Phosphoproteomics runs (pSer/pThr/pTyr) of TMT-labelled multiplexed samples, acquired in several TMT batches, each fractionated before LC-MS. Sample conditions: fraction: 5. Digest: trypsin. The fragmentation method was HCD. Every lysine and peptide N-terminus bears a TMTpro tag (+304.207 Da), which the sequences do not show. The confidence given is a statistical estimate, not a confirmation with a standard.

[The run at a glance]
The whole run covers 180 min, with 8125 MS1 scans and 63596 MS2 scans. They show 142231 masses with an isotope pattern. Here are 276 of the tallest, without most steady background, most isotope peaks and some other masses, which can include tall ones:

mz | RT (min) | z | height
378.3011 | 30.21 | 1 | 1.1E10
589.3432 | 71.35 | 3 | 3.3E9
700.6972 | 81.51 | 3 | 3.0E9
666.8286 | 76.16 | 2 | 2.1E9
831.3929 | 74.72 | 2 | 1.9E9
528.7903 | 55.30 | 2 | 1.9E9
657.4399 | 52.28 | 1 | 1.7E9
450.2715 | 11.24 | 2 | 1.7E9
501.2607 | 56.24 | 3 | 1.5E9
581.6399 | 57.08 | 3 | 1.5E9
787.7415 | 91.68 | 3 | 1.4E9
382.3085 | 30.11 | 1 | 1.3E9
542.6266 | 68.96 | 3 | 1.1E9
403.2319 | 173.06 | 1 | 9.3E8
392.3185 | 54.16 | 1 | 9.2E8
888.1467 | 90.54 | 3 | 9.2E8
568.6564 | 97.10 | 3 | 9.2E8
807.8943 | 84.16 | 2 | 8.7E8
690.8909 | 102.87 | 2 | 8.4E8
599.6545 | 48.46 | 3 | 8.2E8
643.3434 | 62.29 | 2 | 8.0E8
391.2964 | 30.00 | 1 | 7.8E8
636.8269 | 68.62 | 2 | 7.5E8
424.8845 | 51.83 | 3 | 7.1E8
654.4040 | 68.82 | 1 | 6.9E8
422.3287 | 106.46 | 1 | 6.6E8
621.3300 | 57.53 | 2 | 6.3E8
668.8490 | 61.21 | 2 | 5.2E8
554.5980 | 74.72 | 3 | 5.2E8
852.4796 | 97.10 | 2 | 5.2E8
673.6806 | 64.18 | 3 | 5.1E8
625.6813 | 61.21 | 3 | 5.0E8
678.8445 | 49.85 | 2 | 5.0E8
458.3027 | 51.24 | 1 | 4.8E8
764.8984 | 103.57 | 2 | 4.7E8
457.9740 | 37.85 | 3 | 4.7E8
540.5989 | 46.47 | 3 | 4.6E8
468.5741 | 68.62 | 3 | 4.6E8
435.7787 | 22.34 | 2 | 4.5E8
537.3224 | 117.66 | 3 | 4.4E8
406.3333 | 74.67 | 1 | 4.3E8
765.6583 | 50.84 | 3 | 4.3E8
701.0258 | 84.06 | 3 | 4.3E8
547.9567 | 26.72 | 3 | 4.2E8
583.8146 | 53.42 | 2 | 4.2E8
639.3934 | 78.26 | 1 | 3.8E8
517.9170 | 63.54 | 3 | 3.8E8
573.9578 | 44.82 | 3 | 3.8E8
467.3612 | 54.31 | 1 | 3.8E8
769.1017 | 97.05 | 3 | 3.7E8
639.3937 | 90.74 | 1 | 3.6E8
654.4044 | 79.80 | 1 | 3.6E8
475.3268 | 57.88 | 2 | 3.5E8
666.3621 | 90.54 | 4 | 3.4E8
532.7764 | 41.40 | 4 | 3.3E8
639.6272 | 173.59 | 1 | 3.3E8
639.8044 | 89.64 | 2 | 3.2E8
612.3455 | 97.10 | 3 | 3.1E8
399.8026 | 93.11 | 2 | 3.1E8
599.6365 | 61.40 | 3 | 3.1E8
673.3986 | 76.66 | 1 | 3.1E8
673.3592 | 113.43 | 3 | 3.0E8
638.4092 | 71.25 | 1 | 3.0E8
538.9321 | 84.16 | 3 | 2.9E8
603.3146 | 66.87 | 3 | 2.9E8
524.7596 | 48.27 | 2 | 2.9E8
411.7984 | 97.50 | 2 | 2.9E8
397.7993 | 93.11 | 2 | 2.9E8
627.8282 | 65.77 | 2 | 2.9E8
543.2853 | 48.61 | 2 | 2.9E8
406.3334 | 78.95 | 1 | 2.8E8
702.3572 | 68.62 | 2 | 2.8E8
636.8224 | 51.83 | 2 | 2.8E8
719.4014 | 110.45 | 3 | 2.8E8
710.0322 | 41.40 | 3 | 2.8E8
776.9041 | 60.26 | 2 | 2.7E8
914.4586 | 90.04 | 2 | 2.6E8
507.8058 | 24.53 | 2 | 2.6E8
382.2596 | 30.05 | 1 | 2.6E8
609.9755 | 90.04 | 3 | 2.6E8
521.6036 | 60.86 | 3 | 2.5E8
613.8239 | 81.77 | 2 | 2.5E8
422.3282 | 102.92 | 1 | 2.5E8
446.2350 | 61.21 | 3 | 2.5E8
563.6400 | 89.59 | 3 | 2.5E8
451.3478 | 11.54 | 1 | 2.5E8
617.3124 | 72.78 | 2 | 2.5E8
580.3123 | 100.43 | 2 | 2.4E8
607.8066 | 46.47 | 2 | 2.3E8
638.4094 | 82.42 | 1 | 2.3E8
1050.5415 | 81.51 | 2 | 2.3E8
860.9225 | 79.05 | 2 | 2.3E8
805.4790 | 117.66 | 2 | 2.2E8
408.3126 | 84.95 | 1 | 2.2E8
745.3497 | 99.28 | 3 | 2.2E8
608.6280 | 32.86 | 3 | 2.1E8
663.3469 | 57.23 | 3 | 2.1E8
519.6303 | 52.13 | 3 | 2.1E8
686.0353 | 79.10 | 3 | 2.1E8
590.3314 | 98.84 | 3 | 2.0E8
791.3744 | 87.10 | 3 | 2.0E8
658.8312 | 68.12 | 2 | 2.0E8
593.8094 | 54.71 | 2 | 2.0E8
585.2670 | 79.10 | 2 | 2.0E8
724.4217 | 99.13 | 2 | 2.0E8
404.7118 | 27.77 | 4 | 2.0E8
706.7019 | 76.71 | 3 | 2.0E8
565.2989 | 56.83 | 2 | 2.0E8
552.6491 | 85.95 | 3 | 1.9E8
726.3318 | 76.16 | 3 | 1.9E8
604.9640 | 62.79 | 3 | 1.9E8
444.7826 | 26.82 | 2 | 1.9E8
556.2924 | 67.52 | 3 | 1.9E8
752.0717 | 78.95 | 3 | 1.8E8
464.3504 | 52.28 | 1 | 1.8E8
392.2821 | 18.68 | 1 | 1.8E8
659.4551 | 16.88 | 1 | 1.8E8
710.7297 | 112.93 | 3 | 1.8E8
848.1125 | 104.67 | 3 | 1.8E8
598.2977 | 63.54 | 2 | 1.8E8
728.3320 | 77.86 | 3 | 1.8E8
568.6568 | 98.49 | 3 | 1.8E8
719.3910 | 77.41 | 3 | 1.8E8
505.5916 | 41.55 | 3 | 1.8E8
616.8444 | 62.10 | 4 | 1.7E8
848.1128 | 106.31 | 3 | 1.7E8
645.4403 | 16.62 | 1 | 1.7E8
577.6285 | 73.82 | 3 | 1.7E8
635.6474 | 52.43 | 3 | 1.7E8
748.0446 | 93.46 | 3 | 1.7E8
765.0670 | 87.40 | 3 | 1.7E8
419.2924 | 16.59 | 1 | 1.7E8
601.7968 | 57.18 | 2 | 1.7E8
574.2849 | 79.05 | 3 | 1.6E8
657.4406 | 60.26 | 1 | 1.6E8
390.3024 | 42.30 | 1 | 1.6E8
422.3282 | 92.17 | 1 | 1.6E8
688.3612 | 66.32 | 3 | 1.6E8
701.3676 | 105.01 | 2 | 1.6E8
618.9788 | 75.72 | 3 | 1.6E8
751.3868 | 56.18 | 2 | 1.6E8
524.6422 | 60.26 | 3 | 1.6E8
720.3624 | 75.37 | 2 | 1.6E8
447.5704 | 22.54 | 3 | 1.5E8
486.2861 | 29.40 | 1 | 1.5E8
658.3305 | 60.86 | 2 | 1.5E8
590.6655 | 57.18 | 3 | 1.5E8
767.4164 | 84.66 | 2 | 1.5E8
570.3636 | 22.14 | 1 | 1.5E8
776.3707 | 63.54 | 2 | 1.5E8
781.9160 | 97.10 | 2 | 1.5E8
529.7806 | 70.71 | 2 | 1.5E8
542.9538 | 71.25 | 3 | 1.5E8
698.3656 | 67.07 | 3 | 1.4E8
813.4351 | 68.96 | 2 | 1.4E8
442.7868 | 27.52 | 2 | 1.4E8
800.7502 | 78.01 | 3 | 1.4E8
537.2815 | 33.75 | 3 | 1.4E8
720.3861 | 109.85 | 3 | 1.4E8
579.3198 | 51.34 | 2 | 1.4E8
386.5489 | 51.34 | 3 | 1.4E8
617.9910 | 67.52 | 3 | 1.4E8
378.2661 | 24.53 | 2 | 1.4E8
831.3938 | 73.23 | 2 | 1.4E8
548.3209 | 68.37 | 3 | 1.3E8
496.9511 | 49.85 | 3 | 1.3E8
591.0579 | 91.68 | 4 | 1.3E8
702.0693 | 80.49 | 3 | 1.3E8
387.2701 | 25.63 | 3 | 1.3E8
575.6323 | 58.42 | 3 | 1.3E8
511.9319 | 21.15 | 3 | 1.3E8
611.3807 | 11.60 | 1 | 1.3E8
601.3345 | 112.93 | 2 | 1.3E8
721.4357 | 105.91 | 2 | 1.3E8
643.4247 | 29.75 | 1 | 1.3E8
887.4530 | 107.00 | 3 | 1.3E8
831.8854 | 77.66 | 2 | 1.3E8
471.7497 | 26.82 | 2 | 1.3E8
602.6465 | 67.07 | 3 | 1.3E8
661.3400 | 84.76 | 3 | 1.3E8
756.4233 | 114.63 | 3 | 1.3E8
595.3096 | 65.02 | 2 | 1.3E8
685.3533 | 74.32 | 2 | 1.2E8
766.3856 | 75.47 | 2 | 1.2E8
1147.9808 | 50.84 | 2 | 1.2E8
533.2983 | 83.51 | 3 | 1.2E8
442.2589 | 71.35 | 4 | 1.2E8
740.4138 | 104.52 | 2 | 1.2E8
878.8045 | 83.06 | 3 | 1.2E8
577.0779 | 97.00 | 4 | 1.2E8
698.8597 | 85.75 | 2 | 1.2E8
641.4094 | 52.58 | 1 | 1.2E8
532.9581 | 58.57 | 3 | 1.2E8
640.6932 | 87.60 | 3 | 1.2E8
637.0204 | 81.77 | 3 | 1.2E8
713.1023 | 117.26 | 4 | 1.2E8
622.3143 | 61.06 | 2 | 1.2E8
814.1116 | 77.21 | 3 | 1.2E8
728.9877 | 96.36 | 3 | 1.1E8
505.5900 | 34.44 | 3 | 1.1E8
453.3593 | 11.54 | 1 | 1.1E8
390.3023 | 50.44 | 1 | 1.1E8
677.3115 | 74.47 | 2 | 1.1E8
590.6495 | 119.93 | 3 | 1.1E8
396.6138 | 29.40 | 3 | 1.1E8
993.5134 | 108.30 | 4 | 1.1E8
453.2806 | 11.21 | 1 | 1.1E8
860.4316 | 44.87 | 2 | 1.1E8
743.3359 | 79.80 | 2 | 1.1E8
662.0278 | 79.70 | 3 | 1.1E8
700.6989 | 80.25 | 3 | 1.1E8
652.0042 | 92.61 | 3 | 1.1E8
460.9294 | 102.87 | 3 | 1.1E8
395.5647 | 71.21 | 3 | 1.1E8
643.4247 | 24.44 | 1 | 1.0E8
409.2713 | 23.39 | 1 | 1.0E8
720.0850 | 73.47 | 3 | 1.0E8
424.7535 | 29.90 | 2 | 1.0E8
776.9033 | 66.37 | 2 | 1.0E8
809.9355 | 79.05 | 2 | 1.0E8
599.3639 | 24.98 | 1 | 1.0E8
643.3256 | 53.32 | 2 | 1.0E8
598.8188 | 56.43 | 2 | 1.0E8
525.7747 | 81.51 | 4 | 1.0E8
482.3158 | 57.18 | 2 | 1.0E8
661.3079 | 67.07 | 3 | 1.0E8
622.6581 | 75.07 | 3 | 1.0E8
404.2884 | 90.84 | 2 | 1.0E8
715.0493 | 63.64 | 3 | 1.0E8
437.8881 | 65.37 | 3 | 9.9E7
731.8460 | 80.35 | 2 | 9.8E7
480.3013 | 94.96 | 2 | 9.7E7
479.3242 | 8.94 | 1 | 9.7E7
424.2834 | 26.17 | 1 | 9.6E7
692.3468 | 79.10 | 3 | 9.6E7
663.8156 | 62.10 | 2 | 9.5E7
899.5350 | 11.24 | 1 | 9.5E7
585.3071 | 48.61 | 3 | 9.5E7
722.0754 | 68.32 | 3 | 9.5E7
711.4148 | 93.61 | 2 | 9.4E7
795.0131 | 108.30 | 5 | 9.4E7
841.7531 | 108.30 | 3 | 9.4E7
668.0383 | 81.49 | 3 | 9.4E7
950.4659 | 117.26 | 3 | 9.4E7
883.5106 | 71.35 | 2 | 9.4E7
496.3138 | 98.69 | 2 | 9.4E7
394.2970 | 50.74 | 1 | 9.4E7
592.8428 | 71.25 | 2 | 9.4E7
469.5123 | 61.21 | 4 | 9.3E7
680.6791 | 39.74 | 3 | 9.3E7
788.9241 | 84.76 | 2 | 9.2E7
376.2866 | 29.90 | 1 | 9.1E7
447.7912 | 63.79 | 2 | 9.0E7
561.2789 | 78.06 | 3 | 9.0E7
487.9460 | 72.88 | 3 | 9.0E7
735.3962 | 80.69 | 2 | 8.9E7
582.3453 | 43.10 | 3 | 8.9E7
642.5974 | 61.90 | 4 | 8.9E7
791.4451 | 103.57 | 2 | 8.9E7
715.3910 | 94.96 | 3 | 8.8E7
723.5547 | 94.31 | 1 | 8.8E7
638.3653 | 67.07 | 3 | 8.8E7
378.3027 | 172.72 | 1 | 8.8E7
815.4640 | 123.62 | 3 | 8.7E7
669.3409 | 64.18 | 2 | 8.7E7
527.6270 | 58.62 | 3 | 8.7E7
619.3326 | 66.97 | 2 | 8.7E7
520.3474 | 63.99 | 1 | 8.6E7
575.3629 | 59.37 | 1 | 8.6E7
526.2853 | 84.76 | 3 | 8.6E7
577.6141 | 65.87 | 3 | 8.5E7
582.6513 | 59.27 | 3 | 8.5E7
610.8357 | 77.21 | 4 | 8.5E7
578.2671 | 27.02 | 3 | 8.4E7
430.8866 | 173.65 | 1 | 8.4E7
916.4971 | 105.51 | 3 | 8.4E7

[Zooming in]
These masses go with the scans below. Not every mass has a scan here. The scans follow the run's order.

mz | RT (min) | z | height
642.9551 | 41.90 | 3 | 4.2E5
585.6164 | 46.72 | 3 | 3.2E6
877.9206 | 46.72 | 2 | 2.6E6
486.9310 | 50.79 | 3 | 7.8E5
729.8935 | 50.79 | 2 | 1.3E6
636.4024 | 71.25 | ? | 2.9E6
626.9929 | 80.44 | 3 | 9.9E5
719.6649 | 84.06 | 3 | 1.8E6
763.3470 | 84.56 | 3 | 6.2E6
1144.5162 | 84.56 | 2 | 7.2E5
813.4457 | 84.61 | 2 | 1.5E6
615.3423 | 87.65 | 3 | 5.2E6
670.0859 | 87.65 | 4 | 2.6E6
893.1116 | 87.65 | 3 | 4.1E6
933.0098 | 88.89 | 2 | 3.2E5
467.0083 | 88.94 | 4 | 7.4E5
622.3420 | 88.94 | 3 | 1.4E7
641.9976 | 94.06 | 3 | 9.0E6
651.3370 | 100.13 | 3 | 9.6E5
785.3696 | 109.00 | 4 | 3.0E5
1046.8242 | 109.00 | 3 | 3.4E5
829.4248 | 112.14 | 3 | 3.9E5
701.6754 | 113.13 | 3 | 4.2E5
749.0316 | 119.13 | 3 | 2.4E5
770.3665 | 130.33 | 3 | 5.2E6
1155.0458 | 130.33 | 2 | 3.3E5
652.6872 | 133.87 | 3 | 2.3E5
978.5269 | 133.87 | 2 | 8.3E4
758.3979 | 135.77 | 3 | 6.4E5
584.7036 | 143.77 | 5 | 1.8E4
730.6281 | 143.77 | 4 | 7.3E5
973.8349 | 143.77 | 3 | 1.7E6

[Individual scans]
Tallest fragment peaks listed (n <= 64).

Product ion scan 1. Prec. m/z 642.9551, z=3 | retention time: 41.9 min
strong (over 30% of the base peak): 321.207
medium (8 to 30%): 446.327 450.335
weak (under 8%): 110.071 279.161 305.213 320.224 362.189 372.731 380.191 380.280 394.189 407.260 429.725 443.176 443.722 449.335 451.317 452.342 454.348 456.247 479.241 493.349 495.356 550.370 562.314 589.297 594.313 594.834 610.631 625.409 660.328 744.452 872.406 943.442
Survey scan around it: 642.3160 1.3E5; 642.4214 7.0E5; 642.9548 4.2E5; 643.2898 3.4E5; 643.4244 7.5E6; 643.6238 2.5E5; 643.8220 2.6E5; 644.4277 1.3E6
Peptide matches:
#1 S[+79.9663]M[+15.9949]EHVAPDPTGTER (prob. 0.65)
Marked peaks:
mz,ion
660.328,y6
872.406,y8 +PD
943.442,y9 +A
443.176,b4^2+
394.189,b4-98^2+
443.722,b5-98^2+
479.241,b6-98^2+
110.071,H immonium
305.213,tag ion

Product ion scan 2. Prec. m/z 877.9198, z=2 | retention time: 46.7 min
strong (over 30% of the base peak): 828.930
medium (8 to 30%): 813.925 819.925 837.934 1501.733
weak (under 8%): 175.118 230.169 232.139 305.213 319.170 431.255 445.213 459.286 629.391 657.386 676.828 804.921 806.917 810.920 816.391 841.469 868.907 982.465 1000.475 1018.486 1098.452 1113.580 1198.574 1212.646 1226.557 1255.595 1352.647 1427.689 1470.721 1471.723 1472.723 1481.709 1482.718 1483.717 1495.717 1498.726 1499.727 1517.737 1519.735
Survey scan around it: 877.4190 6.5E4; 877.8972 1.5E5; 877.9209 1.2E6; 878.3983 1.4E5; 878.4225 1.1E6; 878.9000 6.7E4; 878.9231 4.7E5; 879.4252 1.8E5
Peptide matches:
#1 PGPTPSGTNVGS[+79.9663]SGR (prob. 0.90)
#2 PGPTPSGTNVGSS[+79.9663]GR (prob. 0.05)
Too few site-determining ions to place the modification firmly.
Marked peaks, taking the likeliest candidate:
mz,ion
175.118,y1 +R
232.139,y2 +G
319.170,y3 +S
1098.452,y11
459.286,b2 +PG
657.386,b4 +PT
841.469,b6 +PS
1113.580,b9 +GTN
1212.646,b10 +V
445.213,y5-98
816.391,y9-98
1000.475,y11-98
1198.574,y13-98
1255.595,y14-98
629.391,a4
828.930,parent-98^2+
868.907,parent-18^2+
305.213,tag ion

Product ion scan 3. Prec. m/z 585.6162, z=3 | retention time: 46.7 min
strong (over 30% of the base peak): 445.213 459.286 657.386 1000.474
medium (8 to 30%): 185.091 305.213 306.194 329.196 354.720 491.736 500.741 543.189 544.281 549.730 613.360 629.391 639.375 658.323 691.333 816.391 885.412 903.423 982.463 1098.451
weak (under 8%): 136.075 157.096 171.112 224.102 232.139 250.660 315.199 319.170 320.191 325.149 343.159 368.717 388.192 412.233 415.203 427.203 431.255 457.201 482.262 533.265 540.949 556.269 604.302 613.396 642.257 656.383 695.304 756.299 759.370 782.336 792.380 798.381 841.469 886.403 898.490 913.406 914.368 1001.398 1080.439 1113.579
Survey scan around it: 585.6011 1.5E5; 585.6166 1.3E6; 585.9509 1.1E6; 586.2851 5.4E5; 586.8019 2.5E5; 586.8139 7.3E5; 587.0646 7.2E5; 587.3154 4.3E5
Same neutral mass as scan 2, at another charge and at about the same time. Shared peaks include that scan's b2, b4, b6, b9, y2, y3 and y11.
Peptide matches:
#1 PGPTPSGTNVGS[+79.9663]SGR (prob. 0.80)
#2 PGPTPSGTNVGSS[+79.9663]GR (prob. 0.20)
Too few site-determining ions to place the modification firmly.
Marked peaks, taking the likeliest candidate:
mz,ion
232.139,y2 +GR
319.170,y3 +S
543.189,y5 +GS[+79.9663]
642.257,y6 +V
756.299,y7 +N
914.368,y9 +GT
1001.398,y10 +S
1098.451,y11 +P
549.730,y11^2+
459.286,b2 +PG
657.386,b4 +PT
841.469,b6 +PS
898.490,b7 +G
1113.579,b9 +TN
388.192,y4-98
445.213,y5-98
544.281,y6-98
658.323,y7-98
759.370,y8-98
816.391,y9-98
903.423,y10-98
1000.474,y11-98
1080.439,y11-18
500.741,y11-98^2+
639.375,b4-18
629.391,a4
157.096,internal VG
185.091,internal PS
343.159,internal TPSG
457.201,internal PSGTN
556.269,internal PSGTNV
305.213,tag ion

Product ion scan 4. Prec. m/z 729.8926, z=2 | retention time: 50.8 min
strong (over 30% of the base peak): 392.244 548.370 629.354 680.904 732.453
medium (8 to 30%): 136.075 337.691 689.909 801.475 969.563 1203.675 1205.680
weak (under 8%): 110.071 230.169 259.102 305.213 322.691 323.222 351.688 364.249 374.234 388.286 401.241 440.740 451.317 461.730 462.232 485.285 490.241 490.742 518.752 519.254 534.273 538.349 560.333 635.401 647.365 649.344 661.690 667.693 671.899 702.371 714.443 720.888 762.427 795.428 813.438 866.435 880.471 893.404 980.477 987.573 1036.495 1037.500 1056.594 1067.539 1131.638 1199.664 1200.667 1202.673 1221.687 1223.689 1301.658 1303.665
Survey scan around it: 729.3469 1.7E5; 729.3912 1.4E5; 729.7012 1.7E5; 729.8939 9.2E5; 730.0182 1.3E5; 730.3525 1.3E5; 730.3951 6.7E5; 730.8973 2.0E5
Peptide matches:
#1 SPAS[+79.9663]PSPK (prob. 0.99)
Marked peaks:
mz,ion
451.317,y1 +K
548.370,y2 +P
635.401,y3 +S
732.453,y4 +P
1067.539,y7 +PAS[+79.9663]
534.273,y7^2+
392.244,b1 +S
560.333,b3 +PA
714.443,y4-18
801.475,y5-98
401.241,y5-98^2+
969.563,y7-98
485.285,y7-98^2+
629.354,b4-98
813.438,b6-98
893.404,b6-18
364.249,a1
680.904,parent-98^2+
720.888,parent-18^2+
305.213,tag ion

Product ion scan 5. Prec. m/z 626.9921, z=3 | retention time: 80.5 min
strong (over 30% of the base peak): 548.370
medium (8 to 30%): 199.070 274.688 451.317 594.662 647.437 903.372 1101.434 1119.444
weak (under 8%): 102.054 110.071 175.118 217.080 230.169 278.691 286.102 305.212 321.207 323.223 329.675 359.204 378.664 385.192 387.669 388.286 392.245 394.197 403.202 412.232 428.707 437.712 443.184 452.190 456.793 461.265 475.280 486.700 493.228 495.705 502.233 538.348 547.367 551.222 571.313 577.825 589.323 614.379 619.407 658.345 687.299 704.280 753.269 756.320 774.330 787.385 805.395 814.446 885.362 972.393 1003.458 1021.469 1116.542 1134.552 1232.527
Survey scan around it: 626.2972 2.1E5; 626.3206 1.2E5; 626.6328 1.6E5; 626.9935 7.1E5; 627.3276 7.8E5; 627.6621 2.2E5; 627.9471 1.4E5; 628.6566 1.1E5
Peptide matches:
#1 SS[+79.9663]QSESEIVPK (prob. 0.95)
Marked peaks:
mz,ion
451.317,y1 +K
548.370,y2 +P
274.688,y2^2+
647.437,y3 +V
392.245,b1 +S
687.299,b3 +S[+79.9663]Q
774.330,b4 +S
903.372,b5 +E
1119.444,b7 +SE
1232.527,b8 +I
461.265,b2-98
589.323,b3-98
756.320,b4-18
805.395,b5-98
885.362,b5-18
972.393,b6-18
1021.469,b7-98
1101.434,b7-18
1134.552,b8-98
199.070,internal SE-18
217.080,internal SE
102.054,E immonium
305.212,tag ion

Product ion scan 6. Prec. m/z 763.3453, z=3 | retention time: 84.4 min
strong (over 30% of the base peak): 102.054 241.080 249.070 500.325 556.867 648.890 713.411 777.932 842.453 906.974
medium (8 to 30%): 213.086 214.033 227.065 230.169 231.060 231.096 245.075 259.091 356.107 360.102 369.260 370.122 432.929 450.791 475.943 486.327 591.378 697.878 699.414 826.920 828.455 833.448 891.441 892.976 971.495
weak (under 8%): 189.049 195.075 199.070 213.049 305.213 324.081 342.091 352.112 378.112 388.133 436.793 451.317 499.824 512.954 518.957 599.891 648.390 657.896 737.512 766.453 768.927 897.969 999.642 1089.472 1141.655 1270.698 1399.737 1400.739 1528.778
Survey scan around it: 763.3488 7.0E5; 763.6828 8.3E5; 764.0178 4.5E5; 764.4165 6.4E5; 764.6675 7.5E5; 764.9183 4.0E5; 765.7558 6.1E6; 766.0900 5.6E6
Peptide matches:
#1 KYVIS[+79.9663]DEEEEEDD (prob. 0.99)
Marked peaks:
mz,ion
249.070,y2 +DD
378.112,y3 +E
737.512,b1 +K
369.260,b1^2+
450.791,b2^2+ +Y
999.642,b3 +V
500.325,b3^2+
556.867,b4^2+ +I
697.878,b6^2+ +S[+79.9663]D
826.920,b8^2+ +EE
891.441,b9^2+ +E
231.060,y2-18
360.102,y3-18
591.378,b5-98^2+
648.890,b6-98^2+
713.411,b7-98^2+
777.932,b8-98^2+
842.453,b9-98^2+
906.974,b10-98^2+
971.495,b11-98^2+
227.065,internal DE-18
231.096,internal EE-28
241.080,internal EE-18
245.075,internal DE
259.091,internal EE
370.122,internal EEE-18
388.133,internal EEE
102.054,E immonium
305.213,tag ion

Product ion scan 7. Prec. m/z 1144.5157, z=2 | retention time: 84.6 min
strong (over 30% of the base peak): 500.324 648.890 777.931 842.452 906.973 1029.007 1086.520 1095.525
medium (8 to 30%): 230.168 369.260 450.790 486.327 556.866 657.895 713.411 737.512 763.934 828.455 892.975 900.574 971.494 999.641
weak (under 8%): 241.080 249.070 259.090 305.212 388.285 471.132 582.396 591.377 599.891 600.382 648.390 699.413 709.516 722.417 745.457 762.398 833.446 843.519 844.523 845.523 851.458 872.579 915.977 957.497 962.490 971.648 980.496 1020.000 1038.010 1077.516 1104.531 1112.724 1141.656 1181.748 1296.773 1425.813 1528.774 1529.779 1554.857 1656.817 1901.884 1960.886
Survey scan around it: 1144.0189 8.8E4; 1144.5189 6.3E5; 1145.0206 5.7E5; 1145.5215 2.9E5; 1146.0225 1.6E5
The same neutral mass and time as scan 6, whose b2^2+, b3, b3^2+, b4^2+ and y2 are here too. So it is probably the same peptide, though this scan can't settle it alone.
Peptide matches: unknown

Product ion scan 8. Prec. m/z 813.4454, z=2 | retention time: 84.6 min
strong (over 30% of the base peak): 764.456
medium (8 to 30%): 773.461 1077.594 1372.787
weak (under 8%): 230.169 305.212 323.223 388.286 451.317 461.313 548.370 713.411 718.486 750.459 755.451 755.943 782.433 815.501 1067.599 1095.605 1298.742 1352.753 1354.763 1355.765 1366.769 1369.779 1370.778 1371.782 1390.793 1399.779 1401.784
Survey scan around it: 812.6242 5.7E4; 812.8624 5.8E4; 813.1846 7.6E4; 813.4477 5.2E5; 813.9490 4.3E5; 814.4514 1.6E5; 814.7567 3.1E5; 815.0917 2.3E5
Peptide matches:
#1 RSVVS[+79.9663]FDK (prob. 0.50)
#2 RS[+79.9663]VVSFDK (prob. 0.10)
Too few site-determining ions to place the modification firmly.
Marked peaks, taking the likeliest candidate:
mz,ion
451.317,y1 +K
713.411,y3 +FD
461.313,b1 +R
782.433,y4-98
1067.599,y7-98
815.501,b5-98
1077.594,b7-98
764.456,parent-98^2+
305.212,tag ion

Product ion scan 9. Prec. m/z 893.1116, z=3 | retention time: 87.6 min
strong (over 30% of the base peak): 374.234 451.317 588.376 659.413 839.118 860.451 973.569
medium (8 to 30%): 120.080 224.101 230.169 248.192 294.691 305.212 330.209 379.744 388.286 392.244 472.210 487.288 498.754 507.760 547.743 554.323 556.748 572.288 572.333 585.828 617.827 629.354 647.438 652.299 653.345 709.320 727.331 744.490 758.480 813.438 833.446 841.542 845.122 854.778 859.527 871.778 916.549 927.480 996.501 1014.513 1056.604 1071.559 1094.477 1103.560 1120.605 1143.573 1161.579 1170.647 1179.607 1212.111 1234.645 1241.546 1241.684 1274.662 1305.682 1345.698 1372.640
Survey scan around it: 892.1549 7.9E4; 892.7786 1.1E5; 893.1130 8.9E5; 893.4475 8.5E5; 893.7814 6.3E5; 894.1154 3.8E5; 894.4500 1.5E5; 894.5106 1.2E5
Peptide matches:
#1 S[+79.9663]PTGPSNSFLANM[+15.9949]GGTVAHK (prob. 0.99)
Marked peaks:
mz,ion
451.317,y1 +K
588.376,y2 +H
294.691,y2^2+
659.413,y3 +A
330.209,y3^2+
758.480,y4 +V
379.744,y4^2+
859.527,y5 +T
916.549,y6 +G
973.569,y7 +G
487.288,y7^2+
1120.605,y8 +M[+15.9949]
1234.645,y9 +N
617.827,y9^2+
1305.682,y10 +A
653.345,y10^2+
927.480,y15^2+
1103.560,y19^2+
472.210,b1 +S[+79.9663]
727.331,b4 +PTG
1372.640,b10
1056.604,y8-64
1170.647,y9-64
585.828,y9-64^2+
1241.684,y10-64
1071.559,y19-64^2+
572.333,b3-98
652.299,b3-18
629.354,b4-98
709.320,b4-18
813.438,b6-98
1014.513,b8-98
1094.477,b8-18
1161.579,b9-98
1241.546,b9-18
1274.662,b10-98
1345.698,b11-98
860.451,parent-98^3+
871.778,parent-64^3+
120.080,F immonium
305.212,tag ion

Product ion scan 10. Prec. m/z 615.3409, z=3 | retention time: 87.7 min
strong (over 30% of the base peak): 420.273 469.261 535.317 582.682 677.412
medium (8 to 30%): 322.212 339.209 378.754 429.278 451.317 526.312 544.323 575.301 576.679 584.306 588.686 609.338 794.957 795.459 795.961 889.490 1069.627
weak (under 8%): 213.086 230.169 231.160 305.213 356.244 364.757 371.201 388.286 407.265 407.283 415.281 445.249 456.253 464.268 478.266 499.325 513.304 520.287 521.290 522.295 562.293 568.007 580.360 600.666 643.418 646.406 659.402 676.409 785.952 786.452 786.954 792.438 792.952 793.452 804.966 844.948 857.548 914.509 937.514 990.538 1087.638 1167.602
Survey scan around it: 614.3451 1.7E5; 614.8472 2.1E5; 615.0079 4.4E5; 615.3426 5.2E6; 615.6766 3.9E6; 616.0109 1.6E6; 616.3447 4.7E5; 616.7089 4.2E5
Peptide matches:
#1 RLS[+79.9663]LTPDPEK (prob. 0.98)
Marked peaks:
mz,ion
451.317,y1 +K
580.360,y2 +E
677.412,y3 +P
339.209,y3^2+
792.438,y4 +D
889.490,y5 +P
445.249,y5^2+
990.538,y6 +T
231.160,b1^2+ +R
371.201,b3^2+ +LS[+79.9663]
478.266,b5^2+ +LT
1167.602,b7 +PD
584.306,b7^2+
659.402,y3-18
643.418,b3-98
322.212,b3-98^2+
378.754,b4-98^2+
857.548,b5-98
937.514,b5-18
429.278,b5-98^2+
469.261,b5-18^2+
1069.627,b7-98
535.317,b7-98^2+
575.301,b7-18^2+
582.682,parent-98^3+
609.338,parent-18^3+
213.086,internal PD
305.213,tag ion

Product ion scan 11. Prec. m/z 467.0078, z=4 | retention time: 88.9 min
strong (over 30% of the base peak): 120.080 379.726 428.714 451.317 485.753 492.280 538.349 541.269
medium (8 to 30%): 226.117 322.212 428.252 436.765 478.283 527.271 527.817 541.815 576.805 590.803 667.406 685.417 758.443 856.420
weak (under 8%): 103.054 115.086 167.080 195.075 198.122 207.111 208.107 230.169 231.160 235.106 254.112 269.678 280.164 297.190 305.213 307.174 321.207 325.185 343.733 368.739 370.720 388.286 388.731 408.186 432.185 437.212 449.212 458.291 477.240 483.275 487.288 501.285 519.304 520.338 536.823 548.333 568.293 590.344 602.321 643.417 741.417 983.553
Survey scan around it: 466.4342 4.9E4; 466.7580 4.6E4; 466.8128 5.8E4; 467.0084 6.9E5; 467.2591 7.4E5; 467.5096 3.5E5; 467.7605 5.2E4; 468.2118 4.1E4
Peptide matches:
#1 RIS[+79.9663]DPQVFSK (prob. 0.95)
Marked peaks:
mz,ion
451.317,y1 +K
538.349,y2 +S
269.678,y2^2+
685.417,y3 +F
231.160,b1^2+ +R
856.420,b4 +IS[+79.9663]D
428.714,b4^2+
477.240,b5^2+ +P
541.269,b6^2+ +Q
590.803,b7^2+ +V
520.338,y2-18
667.406,y3-18
643.417,b3-98
322.212,b3-98^2+
758.443,b4-98
379.726,b4-98^2+
428.252,b5-98^2+
983.553,b6-98
492.280,b6-98^2+
541.815,b7-98^2+
198.122,internal PQ-28
207.111,internal FS-28
226.117,internal PQ
235.106,internal FS
325.185,internal PQV
120.080,F immonium
305.213,tag ion

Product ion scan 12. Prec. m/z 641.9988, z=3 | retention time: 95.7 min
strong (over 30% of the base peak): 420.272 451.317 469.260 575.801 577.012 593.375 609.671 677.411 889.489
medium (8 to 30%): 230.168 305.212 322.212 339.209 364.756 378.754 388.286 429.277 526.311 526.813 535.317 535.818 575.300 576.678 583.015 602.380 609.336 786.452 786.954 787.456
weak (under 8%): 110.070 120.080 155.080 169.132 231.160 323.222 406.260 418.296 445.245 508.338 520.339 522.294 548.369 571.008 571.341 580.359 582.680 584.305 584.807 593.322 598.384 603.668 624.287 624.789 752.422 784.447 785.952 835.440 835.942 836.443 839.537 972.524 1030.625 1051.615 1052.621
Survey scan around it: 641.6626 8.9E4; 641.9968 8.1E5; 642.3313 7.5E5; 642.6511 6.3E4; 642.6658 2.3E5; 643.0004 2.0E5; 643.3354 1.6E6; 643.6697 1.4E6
Compared with scan 10, this peptide measures about 79.97 Da heavier. The peaks in common include that scan's b1^2+, y1, y2, y3, y3^2+, y5 and y5^2+. Shifted by that mass, divided by the ion's charge: scan 10's b7^2+ to 624.287.
Peptide matches:
#1 RLS[+79.9663]LT[+79.9663]PDPEK (prob. 0.95)
Marked peaks:
mz,ion
451.317,y1 +K
580.359,y2 +E
677.411,y3 +P
339.209,y3^2+
889.489,y5 +PD
445.245,y5^2+
231.160,b1^2+ +R
624.287,b7^2+
972.524,y6-98
322.212,b3-98^2+
378.754,b4-98^2+
469.260,b5-98^2+
575.300,b7-98^2+
609.336,parent-98^3+
305.212,tag ion
575.801,b7-98^2+ isotope

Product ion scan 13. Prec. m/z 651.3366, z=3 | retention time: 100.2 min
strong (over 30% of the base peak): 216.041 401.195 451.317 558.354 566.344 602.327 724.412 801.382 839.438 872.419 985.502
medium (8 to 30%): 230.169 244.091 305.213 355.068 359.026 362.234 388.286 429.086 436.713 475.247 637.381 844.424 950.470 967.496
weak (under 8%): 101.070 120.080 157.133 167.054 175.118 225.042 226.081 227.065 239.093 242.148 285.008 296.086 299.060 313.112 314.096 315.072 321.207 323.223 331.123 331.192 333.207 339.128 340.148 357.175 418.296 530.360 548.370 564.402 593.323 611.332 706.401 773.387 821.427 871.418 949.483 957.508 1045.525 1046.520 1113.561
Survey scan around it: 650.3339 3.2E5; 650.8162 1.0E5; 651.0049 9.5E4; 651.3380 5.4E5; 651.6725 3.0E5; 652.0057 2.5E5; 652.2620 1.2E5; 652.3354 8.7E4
Peptide matches:
#1 GPVY[+79.9663]ALQDSADK (prob. 0.99)
Marked peaks:
mz,ion
451.317,y1 +K
566.344,y2 +D
637.381,y3 +A
724.412,y4 +S
839.438,y5 +D
967.496,y6 +Q
362.234,b1 +G
558.354,b3 +PV
801.382,b4 +Y[+79.9663]
872.419,b5 +A
985.502,b6 +L
1113.561,b7 +Q
706.401,y4-18
821.427,y5-18
949.483,y6-18
950.470,y6-17
475.247,y6-18^2+
530.360,a3
773.387,a4
844.424,a5
957.508,a6
242.148,internal LQ
244.091,internal QD
313.112,internal QDS-18
315.072,internal Y[+79.9663]A
331.123,internal QDS
357.175,internal LQD
101.070,Q immonium
216.041,Y(ph) immonium
305.213,tag ion

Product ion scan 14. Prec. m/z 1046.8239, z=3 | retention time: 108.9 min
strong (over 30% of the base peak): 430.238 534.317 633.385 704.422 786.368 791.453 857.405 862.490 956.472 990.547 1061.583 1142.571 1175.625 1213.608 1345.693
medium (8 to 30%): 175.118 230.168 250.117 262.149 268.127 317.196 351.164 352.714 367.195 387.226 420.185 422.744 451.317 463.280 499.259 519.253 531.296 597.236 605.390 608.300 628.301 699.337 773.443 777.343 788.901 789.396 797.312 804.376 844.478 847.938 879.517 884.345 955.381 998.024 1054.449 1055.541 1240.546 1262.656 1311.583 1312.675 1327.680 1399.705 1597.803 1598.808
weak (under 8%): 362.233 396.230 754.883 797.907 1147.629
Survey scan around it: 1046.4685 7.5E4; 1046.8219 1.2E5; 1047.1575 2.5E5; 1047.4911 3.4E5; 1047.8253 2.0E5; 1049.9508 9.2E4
Peptide matches:
#1 GTAVASAQANST[+79.9663]PTSVASVVASAES[+79.9663]PASR (prob. 0.90)
Marked peaks:
mz,ion
175.118,y1 +R
262.149,y2 +S
430.238,y4 +PA
597.236,y5 +S[+79.9663]
797.312,y7 +AE
884.345,y8 +S
955.381,y9 +A
1054.449,y10 +V
1240.546,y12 +SV
1311.583,y13 +A
362.233,b1 +G
463.280,b2 +T
534.317,b3 +A
633.385,b4 +V
704.422,b5 +A
791.453,b6 +S
862.490,b7 +A
990.547,b8 +Q
1061.583,b9 +A
1175.625,b10 +N
1262.656,b11 +S
499.259,y5-98
628.301,y6-98
699.337,y7-98
786.368,y8-98
857.405,y9-98
956.472,y10-98
1055.541,y11-98
1142.571,y12-98
1213.608,y13-98
1312.675,y14-98
1399.705,y15-98
1597.803,y17-98
773.443,b6-18
844.478,b7-18
1345.693,b12-98
605.390,a4
1147.629,a10
1598.808,y17-98 isotope

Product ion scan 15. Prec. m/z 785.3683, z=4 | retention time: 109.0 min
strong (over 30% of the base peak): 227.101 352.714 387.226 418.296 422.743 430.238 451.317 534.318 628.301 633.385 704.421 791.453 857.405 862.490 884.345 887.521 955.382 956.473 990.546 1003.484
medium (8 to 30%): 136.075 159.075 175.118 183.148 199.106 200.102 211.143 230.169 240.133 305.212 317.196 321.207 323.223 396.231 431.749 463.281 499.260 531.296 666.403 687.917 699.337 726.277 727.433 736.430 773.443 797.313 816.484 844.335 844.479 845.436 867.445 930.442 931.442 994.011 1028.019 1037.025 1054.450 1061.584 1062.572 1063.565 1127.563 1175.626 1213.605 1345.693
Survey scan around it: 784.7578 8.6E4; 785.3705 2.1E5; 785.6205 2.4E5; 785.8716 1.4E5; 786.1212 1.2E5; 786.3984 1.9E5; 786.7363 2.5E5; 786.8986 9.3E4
Peptide matches:
#1 GTAVASAQANST[+79.9663]PTSVASVVASAES[+79.9663]PASR (prob. 0.45)
#2 GTAVASAQANS[+79.9663]TPTSVASVVASAES[+79.9663]PASR (prob. 0.25)
#3 GTAVASAQANSTPTS[+79.9663]VASVVASAES[+79.9663]PASR (prob. 0.15)
#4 GTAVASAQANSTPT[+79.9663]SVASVVASAES[+79.9663]PASR (prob. 0.05)
Too few site-determining ions to place the modification firmly.
Marked peaks, taking the likeliest candidate:
mz,ion
175.118,y1 +R
430.238,y4 +PAS
726.277,y6 +ES[+79.9663]
797.313,y7 +A
884.345,y8 +S
955.382,y9 +A
1054.450,y10 +V
463.281,b2 +GT
534.318,b3 +A
633.385,b4 +V
704.421,b5 +A
791.453,b6 +S
862.490,b7 +A
990.546,b8 +Q
1061.584,b9 +A
1175.626,b10 +N
499.260,y5-98
628.301,y6-98
699.337,y7-98
857.405,y9-98
956.473,y10-98
1213.605,y13-98
773.443,b6-18
844.479,b7-18
1345.693,b12-98
159.075,internal AS
199.106,internal PT
200.102,internal AQ
305.212,tag ion

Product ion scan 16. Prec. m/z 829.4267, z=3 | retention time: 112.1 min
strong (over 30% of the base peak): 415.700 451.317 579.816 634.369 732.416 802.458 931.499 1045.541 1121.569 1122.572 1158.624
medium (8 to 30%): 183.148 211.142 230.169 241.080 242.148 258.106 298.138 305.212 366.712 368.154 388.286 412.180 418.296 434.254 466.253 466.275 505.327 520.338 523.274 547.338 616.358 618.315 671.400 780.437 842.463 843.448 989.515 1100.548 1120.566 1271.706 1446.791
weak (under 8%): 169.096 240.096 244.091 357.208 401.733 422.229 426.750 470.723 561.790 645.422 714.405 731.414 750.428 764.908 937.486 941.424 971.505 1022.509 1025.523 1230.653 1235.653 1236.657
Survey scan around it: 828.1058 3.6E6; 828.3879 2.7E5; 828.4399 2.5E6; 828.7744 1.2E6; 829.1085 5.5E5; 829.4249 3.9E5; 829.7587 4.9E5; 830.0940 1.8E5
Peptide matches:
#1 EISPAENILQEQPDS[+79.9663]K (prob. 0.99)
Marked peaks:
mz,ion
451.317,y1 +K
618.315,y2 +S[+79.9663]
415.700,y4^2+ +PD
434.254,b1 +E
547.338,b2 +I
634.369,b3 +S
731.414,b4 +P
802.458,b5 +A
931.499,b6 +E
1045.541,b7 +N
1158.624,b8 +I
1271.706,b9 +L
520.338,y2-98
732.416,y4-98
366.712,y4-98^2+
941.424,y5-17
470.723,y5-18^2+
989.515,y6-98
1230.653,y8-98
616.358,b3-18
169.096,internal PA
240.096,internal QE-18
242.148,internal LQ
244.091,internal EN
258.106,internal QE
298.138,internal PAE
412.180,internal PAEN
305.212,tag ion

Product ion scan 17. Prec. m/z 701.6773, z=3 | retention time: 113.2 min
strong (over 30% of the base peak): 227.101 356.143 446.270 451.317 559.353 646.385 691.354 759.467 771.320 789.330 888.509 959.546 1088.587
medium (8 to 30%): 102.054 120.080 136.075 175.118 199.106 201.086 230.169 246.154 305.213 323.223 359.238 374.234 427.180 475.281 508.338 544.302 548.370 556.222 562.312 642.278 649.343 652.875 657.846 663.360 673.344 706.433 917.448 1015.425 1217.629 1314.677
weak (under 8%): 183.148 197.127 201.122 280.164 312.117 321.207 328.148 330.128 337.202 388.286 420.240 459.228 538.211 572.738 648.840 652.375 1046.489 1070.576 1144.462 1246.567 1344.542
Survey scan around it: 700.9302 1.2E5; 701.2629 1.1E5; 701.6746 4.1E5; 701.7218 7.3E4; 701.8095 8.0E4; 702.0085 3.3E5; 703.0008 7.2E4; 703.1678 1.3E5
Peptide matches:
#1 S[+79.9663]TSEPEEAELSLSLAR (prob. 0.90)
#2 ST[+79.9663]SEPEEAELSLSLAR (prob. 0.10)
Too few site-determining ions to place the modification firmly.
Marked peaks, taking the likeliest candidate:
mz,ion
175.118,y1 +R
246.154,y2 +A
359.238,y3 +L
446.270,y4 +S
559.353,y5 +L
646.385,y6 +S
759.467,y7 +L
888.509,y8 +E
959.546,y9 +A
1088.587,y10 +E
1217.629,y11 +E
1314.677,y12 +P
657.846,y12^2+
789.330,b4
1015.425,b6 +PE
1144.462,b7 +E
1344.542,b9 +AE
1070.576,y10-18
648.840,y12-18^2+
475.281,b2-98
562.312,b3-98
642.278,b3-18
691.354,b4-98
771.320,b4-18
917.448,b6-98
1046.489,b7-98
1246.567,b9-98
199.106,internal EP-28
201.086,internal EA
201.122,internal LS
227.101,internal EP
312.117,internal EEA-18
330.128,internal EEA
356.143,internal EPE
427.180,internal PEEA
556.222,internal PEEAE
102.054,E immonium
305.213,tag ion
649.343,y12-18^2+ isotope

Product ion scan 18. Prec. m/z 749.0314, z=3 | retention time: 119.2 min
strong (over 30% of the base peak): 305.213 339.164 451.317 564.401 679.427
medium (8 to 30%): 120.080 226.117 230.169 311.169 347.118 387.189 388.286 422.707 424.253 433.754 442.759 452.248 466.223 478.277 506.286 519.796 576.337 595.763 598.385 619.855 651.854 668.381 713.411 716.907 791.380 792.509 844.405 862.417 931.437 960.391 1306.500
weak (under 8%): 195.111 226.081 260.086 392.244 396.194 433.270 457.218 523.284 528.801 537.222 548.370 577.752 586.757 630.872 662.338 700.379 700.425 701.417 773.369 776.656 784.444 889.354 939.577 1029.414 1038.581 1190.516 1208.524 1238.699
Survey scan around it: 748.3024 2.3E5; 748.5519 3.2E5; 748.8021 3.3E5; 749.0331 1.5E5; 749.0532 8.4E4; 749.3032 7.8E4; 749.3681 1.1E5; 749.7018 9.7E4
Peptide matches:
#1 SNS[+79.9663]SEASSGDFLDLK (prob. 0.55)
#2 SNSS[+79.9663]EASSGDFLDLK (prob. 0.45)
Too few site-determining ions to place the modification firmly.
Marked peaks, taking the likeliest candidate:
mz,ion
451.317,y1 +K
564.401,y2 +L
679.427,y3 +D
792.509,y4 +L
939.577,y5 +F
392.244,b1 +S
506.286,b2 +N
889.354,b5 +S[+79.9663]SE
960.391,b6 +A
1306.500,b10
662.338,b4-98
791.380,b5-98
862.417,b6-98
1029.414,b7-18
1208.524,b10-98
260.086,internal SGD
347.118,internal SSGD
120.080,F immonium
305.213,tag ion

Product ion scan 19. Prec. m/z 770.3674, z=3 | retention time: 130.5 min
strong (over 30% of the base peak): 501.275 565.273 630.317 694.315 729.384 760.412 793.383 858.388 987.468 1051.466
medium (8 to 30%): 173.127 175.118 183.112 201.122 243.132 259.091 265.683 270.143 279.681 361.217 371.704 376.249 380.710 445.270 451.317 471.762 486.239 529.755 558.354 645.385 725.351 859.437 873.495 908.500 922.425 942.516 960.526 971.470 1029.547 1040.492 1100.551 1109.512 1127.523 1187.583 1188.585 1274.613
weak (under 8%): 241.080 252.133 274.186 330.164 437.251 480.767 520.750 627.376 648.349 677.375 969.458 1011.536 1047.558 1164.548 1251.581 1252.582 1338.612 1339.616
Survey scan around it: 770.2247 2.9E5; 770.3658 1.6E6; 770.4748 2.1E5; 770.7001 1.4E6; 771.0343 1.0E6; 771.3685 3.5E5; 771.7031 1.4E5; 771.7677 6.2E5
Peptide matches:
#1 AS[+79.9663]LSDLSSLEEVEGM[+15.9949]SVR (prob. 0.98)
Marked peaks:
mz,ion
175.118,y1 +R
274.186,y2 +V
361.217,y3 +S
565.273,y5 +GM[+15.9949]
694.315,y6 +E
793.383,y7 +V
922.425,y8 +E
1051.466,y9 +E
1164.548,y10 +L
1251.581,y11 +S
1338.612,y12 +S
376.249,b1 +A
858.388,b5
971.470,b6 +L
501.275,y5-64
630.317,y6-64
729.384,y7-64
987.468,y9-64
1100.551,y10-64
1187.583,y11-64
1274.613,y12-64
445.270,b2-98
558.354,b3-98
645.385,b4-98
725.351,b4-18
760.412,b5-98
873.495,b6-98
960.526,b7-98
1040.492,b7-18
1047.558,b8-98
1127.523,b8-18
173.127,internal LS-28
183.112,internal LS-18
201.122,internal LS
241.080,internal EE-18
243.132,internal LE
259.091,internal EE
330.164,internal SLE
1188.585,y11-64 isotope
1252.582,y11 isotope
1339.616,y12 isotope

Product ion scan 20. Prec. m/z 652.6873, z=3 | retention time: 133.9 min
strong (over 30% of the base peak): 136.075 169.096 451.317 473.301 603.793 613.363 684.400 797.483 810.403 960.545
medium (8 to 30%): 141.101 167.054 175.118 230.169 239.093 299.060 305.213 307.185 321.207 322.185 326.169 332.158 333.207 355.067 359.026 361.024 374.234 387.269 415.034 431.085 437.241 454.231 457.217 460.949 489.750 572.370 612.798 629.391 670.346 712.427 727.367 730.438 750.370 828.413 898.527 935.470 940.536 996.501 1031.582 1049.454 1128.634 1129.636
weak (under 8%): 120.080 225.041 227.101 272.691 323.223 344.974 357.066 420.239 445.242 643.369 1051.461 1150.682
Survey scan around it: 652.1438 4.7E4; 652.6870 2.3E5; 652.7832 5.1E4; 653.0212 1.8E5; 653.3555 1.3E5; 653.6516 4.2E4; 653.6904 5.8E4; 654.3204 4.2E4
Peptide matches:
#1 S[+79.9663]VVGTPAYLAPEVLR (prob. 0.98)
Marked peaks:
mz,ion
175.118,y1 +R
387.269,y3 +VL
613.363,y5 +PE
307.185,y5^2+
684.400,y6 +A
797.483,y7 +L
960.545,y8 +Y
1031.582,y9 +A
1128.634,y10 +P
670.346,b3 +S[+79.9663]VV
727.367,b4 +G
828.413,b5 +T
996.501,b7 +PA
473.301,b2-98
572.370,b3-98
629.391,b4-98
730.438,b5-98
810.403,b5-18
898.527,b7-98
141.101,internal PA-28
169.096,internal PA
227.101,internal PE
326.169,internal PEV
332.158,internal PAY
445.242,internal PAYL
136.075,Y immonium
305.213,tag ion
1129.636,y10 isotope

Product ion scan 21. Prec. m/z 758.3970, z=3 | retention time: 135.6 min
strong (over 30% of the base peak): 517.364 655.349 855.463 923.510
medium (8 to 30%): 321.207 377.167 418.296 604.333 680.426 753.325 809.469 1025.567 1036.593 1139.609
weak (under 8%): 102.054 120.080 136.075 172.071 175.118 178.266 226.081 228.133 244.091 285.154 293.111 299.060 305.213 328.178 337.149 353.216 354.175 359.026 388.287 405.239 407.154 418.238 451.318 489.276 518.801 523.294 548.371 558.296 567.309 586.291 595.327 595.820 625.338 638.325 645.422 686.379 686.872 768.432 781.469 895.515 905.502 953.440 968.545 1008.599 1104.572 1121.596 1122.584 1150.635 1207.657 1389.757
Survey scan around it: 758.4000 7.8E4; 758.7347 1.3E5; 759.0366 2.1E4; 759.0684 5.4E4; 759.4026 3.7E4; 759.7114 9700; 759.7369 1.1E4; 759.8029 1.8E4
Peptide matches:
#1 LVYENINGLSIPS[+79.9663]ASGVR (prob. 0.99)
Marked peaks:
mz,ion
175.118,y1 +R
418.238,y4 +SGV
489.276,y5 +A
753.325,y7 +PS[+79.9663]
377.167,y7^2+
953.440,y9 +SI
418.296,b1 +L
517.364,b2 +V
680.426,b3 +Y
809.469,b4 +E
923.510,b5 +N
1036.593,b6 +I
1150.635,b7 +N
1207.657,b8 +G
558.296,y6-98
655.349,y7-98
328.178,y7-98^2+
768.432,y8-98
855.463,y9-98
968.545,y10-98
1025.567,y11-98
1139.609,y12-98
905.502,b5-18
1389.757,b10-18
781.469,a4
895.515,a5
1008.599,a6
172.071,internal NG
226.081,internal EN-18
228.133,internal NI
244.091,internal EN
285.154,internal ING
293.111,internal YE
407.154,internal YEN
102.054,E immonium
136.075,Y immonium
305.213,tag ion

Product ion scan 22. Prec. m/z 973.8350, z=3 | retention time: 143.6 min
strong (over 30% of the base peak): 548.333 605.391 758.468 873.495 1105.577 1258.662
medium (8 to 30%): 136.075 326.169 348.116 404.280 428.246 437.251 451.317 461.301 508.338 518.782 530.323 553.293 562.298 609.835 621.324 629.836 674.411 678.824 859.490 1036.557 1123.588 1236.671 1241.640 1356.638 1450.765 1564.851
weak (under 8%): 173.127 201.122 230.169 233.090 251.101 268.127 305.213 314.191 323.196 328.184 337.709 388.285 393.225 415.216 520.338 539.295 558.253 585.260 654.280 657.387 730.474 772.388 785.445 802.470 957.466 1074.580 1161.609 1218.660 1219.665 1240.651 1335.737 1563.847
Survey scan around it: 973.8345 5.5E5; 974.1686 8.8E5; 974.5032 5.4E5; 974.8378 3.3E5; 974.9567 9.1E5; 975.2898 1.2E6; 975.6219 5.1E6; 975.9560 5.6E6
Peptide matches:
#1 VGSPLDYSLVDLPSTNGQS[+79.9663]PGK (prob. 0.99)
Marked peaks:
mz,ion
451.317,y1 +K
508.338,y2 +G
605.391,y3 +P
772.388,y4 +S[+79.9663]
957.466,y6 +GQ
1356.638,y10
678.824,y10^2+
404.280,b1 +V
461.301,b2 +G
548.333,b3 +S
758.468,b5 +PL
873.495,b6 +D
1036.557,b7 +Y
1123.588,b8 +S
1236.671,b9 +L
1335.737,b10 +V
1450.765,b11 +D
1563.847,b12 +L
674.411,y4-98
337.709,y4-98^2+
802.470,y5-98
859.490,y6-98
1074.580,y8-98
1161.609,y9-98
1258.662,y10-98
629.836,y10-98^2+
530.323,b3-18
1105.577,b8-18
1218.660,b9-18
520.338,a3
730.474,a5
173.127,internal SL-28
201.122,internal SL
233.090,internal YS-18
251.101,internal YS
326.169,internal PLD
328.184,internal LVD
415.216,internal SLVD
585.260,internal PSTNGQ
136.075,Y immonium
305.213,tag ion
1219.665,b9-18 isotope
1564.851,b12 isotope

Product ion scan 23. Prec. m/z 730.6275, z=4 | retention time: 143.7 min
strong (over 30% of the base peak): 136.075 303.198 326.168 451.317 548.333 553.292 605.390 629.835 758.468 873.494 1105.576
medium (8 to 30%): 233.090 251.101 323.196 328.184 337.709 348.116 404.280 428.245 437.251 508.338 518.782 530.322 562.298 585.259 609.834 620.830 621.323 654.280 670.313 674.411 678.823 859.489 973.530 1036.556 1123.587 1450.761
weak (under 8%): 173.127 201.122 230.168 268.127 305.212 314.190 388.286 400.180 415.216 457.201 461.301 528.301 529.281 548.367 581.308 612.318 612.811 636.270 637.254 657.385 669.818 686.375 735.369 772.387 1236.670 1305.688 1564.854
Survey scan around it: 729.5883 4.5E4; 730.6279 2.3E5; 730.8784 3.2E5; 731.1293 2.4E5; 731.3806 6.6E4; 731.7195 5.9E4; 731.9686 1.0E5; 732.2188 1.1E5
Same neutral mass as scan 22, at another charge and at about the same time. Recurring here: that scan's b8, b9, b11, y1, y2, y3, y4 and y10^2+.
Peptide matches:
#1 VGSPLDYSLVDLPSTNGQS[+79.9663]PGK (prob. 0.99)
Marked peaks:
mz,ion
451.317,y1 +K
508.338,y2 +G
605.390,y3 +P
303.198,y3^2+
772.387,y4 +S[+79.9663]
678.823,y10^2+
735.369,y11^2+ +L
404.280,b1 +V
461.301,b2 +G
548.333,b3 +S
758.468,b5 +PL
873.494,b6 +D
1036.556,b7 +Y
1123.587,b8 +S
1236.670,b9 +L
1450.761,b11 +VD
674.411,y4-98
337.709,y4-98^2+
859.489,y6-98
973.530,y7-98
581.308,y9-98^2+
629.835,y10-98^2+
669.818,y10-18^2+
670.313,y10-17^2+
686.375,y11-98^2+
530.322,b3-18
1105.576,b8-18
173.127,internal SL-28
201.122,internal SL
233.090,internal YS-18
251.101,internal YS
326.168,internal PLD
328.184,internal LVD
400.180,internal PSTN
415.216,internal SLVD
457.201,internal PSTNG
585.259,internal PSTNGQ
136.075,Y immonium
305.212,tag ion

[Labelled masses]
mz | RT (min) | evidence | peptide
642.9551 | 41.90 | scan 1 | S[+79.9663]M[+15.9949]EHVAPDPTGTER (uncertain)
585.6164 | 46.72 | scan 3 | PGPTPSGTNVGS[+79.9663]SGR (site uncertain)
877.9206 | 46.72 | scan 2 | PGPTPSGTNVGS[+79.9663]SGR (site uncertain)
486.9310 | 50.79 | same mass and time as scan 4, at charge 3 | SPAS[+79.9663]PSPK
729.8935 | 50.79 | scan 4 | SPAS[+79.9663]PSPK
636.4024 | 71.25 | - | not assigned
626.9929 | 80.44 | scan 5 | SS[+79.9663]QSESEIVPK
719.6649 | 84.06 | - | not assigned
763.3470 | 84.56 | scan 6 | KYVIS[+79.9663]DEEEEEDD
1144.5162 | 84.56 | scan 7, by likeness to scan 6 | KYVIS[+79.9663]DEEEEEDD
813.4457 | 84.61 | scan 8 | RSVVS[+79.9663]FDK (uncertain)
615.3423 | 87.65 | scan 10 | RLS[+79.9663]LTPDPEK
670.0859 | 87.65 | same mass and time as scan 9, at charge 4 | S[+79.9663]PTGPSNSFLANM[+15.9949]GGTVAHK
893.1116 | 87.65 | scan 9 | S[+79.9663]PTGPSNSFLANM[+15.9949]GGTVAHK
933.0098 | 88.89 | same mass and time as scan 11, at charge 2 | RIS[+79.9663]DPQVFSK
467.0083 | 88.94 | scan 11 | RIS[+79.9663]DPQVFSK
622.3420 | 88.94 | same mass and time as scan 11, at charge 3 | RIS[+79.9663]DPQVFSK
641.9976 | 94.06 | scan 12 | RLS[+79.9663]LT[+79.9663]PDPEK
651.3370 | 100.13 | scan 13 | GPVY[+79.9663]ALQDSADK
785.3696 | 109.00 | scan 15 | GTAVASAQANST[+79.9663]PTSVASVVASAES[+79.9663]PASR (site uncertain)
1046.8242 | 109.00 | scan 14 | GTAVASAQANST[+79.9663]PTSVASVVASAES[+79.9663]PASR
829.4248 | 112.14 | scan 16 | EISPAENILQEQPDS[+79.9663]K
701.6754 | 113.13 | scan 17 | S[+79.9663]TSEPEEAELSLSLAR (site uncertain)
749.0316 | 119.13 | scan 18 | SNS[+79.9663]SEASSGDFLDLK (site uncertain)
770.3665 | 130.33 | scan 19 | AS[+79.9663]LSDLSSLEEVEGM[+15.9949]SVR
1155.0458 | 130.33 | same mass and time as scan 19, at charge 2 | AS[+79.9663]LSDLSSLEEVEGM[+15.9949]SVR
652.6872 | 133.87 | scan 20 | S[+79.9663]VVGTPAYLAPEVLR
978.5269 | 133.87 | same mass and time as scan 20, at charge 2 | S[+79.9663]VVGTPAYLAPEVLR
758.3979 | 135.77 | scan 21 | LVYENINGLSIPS[+79.9663]ASGVR
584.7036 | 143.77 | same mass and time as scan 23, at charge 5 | VGSPLDYSLVDLPSTNGQS[+79.9663]PGK
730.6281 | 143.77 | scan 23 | VGSPLDYSLVDLPSTNGQS[+79.9663]PGK
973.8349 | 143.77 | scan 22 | VGSPLDYSLVDLPSTNGQS[+79.9663]PGK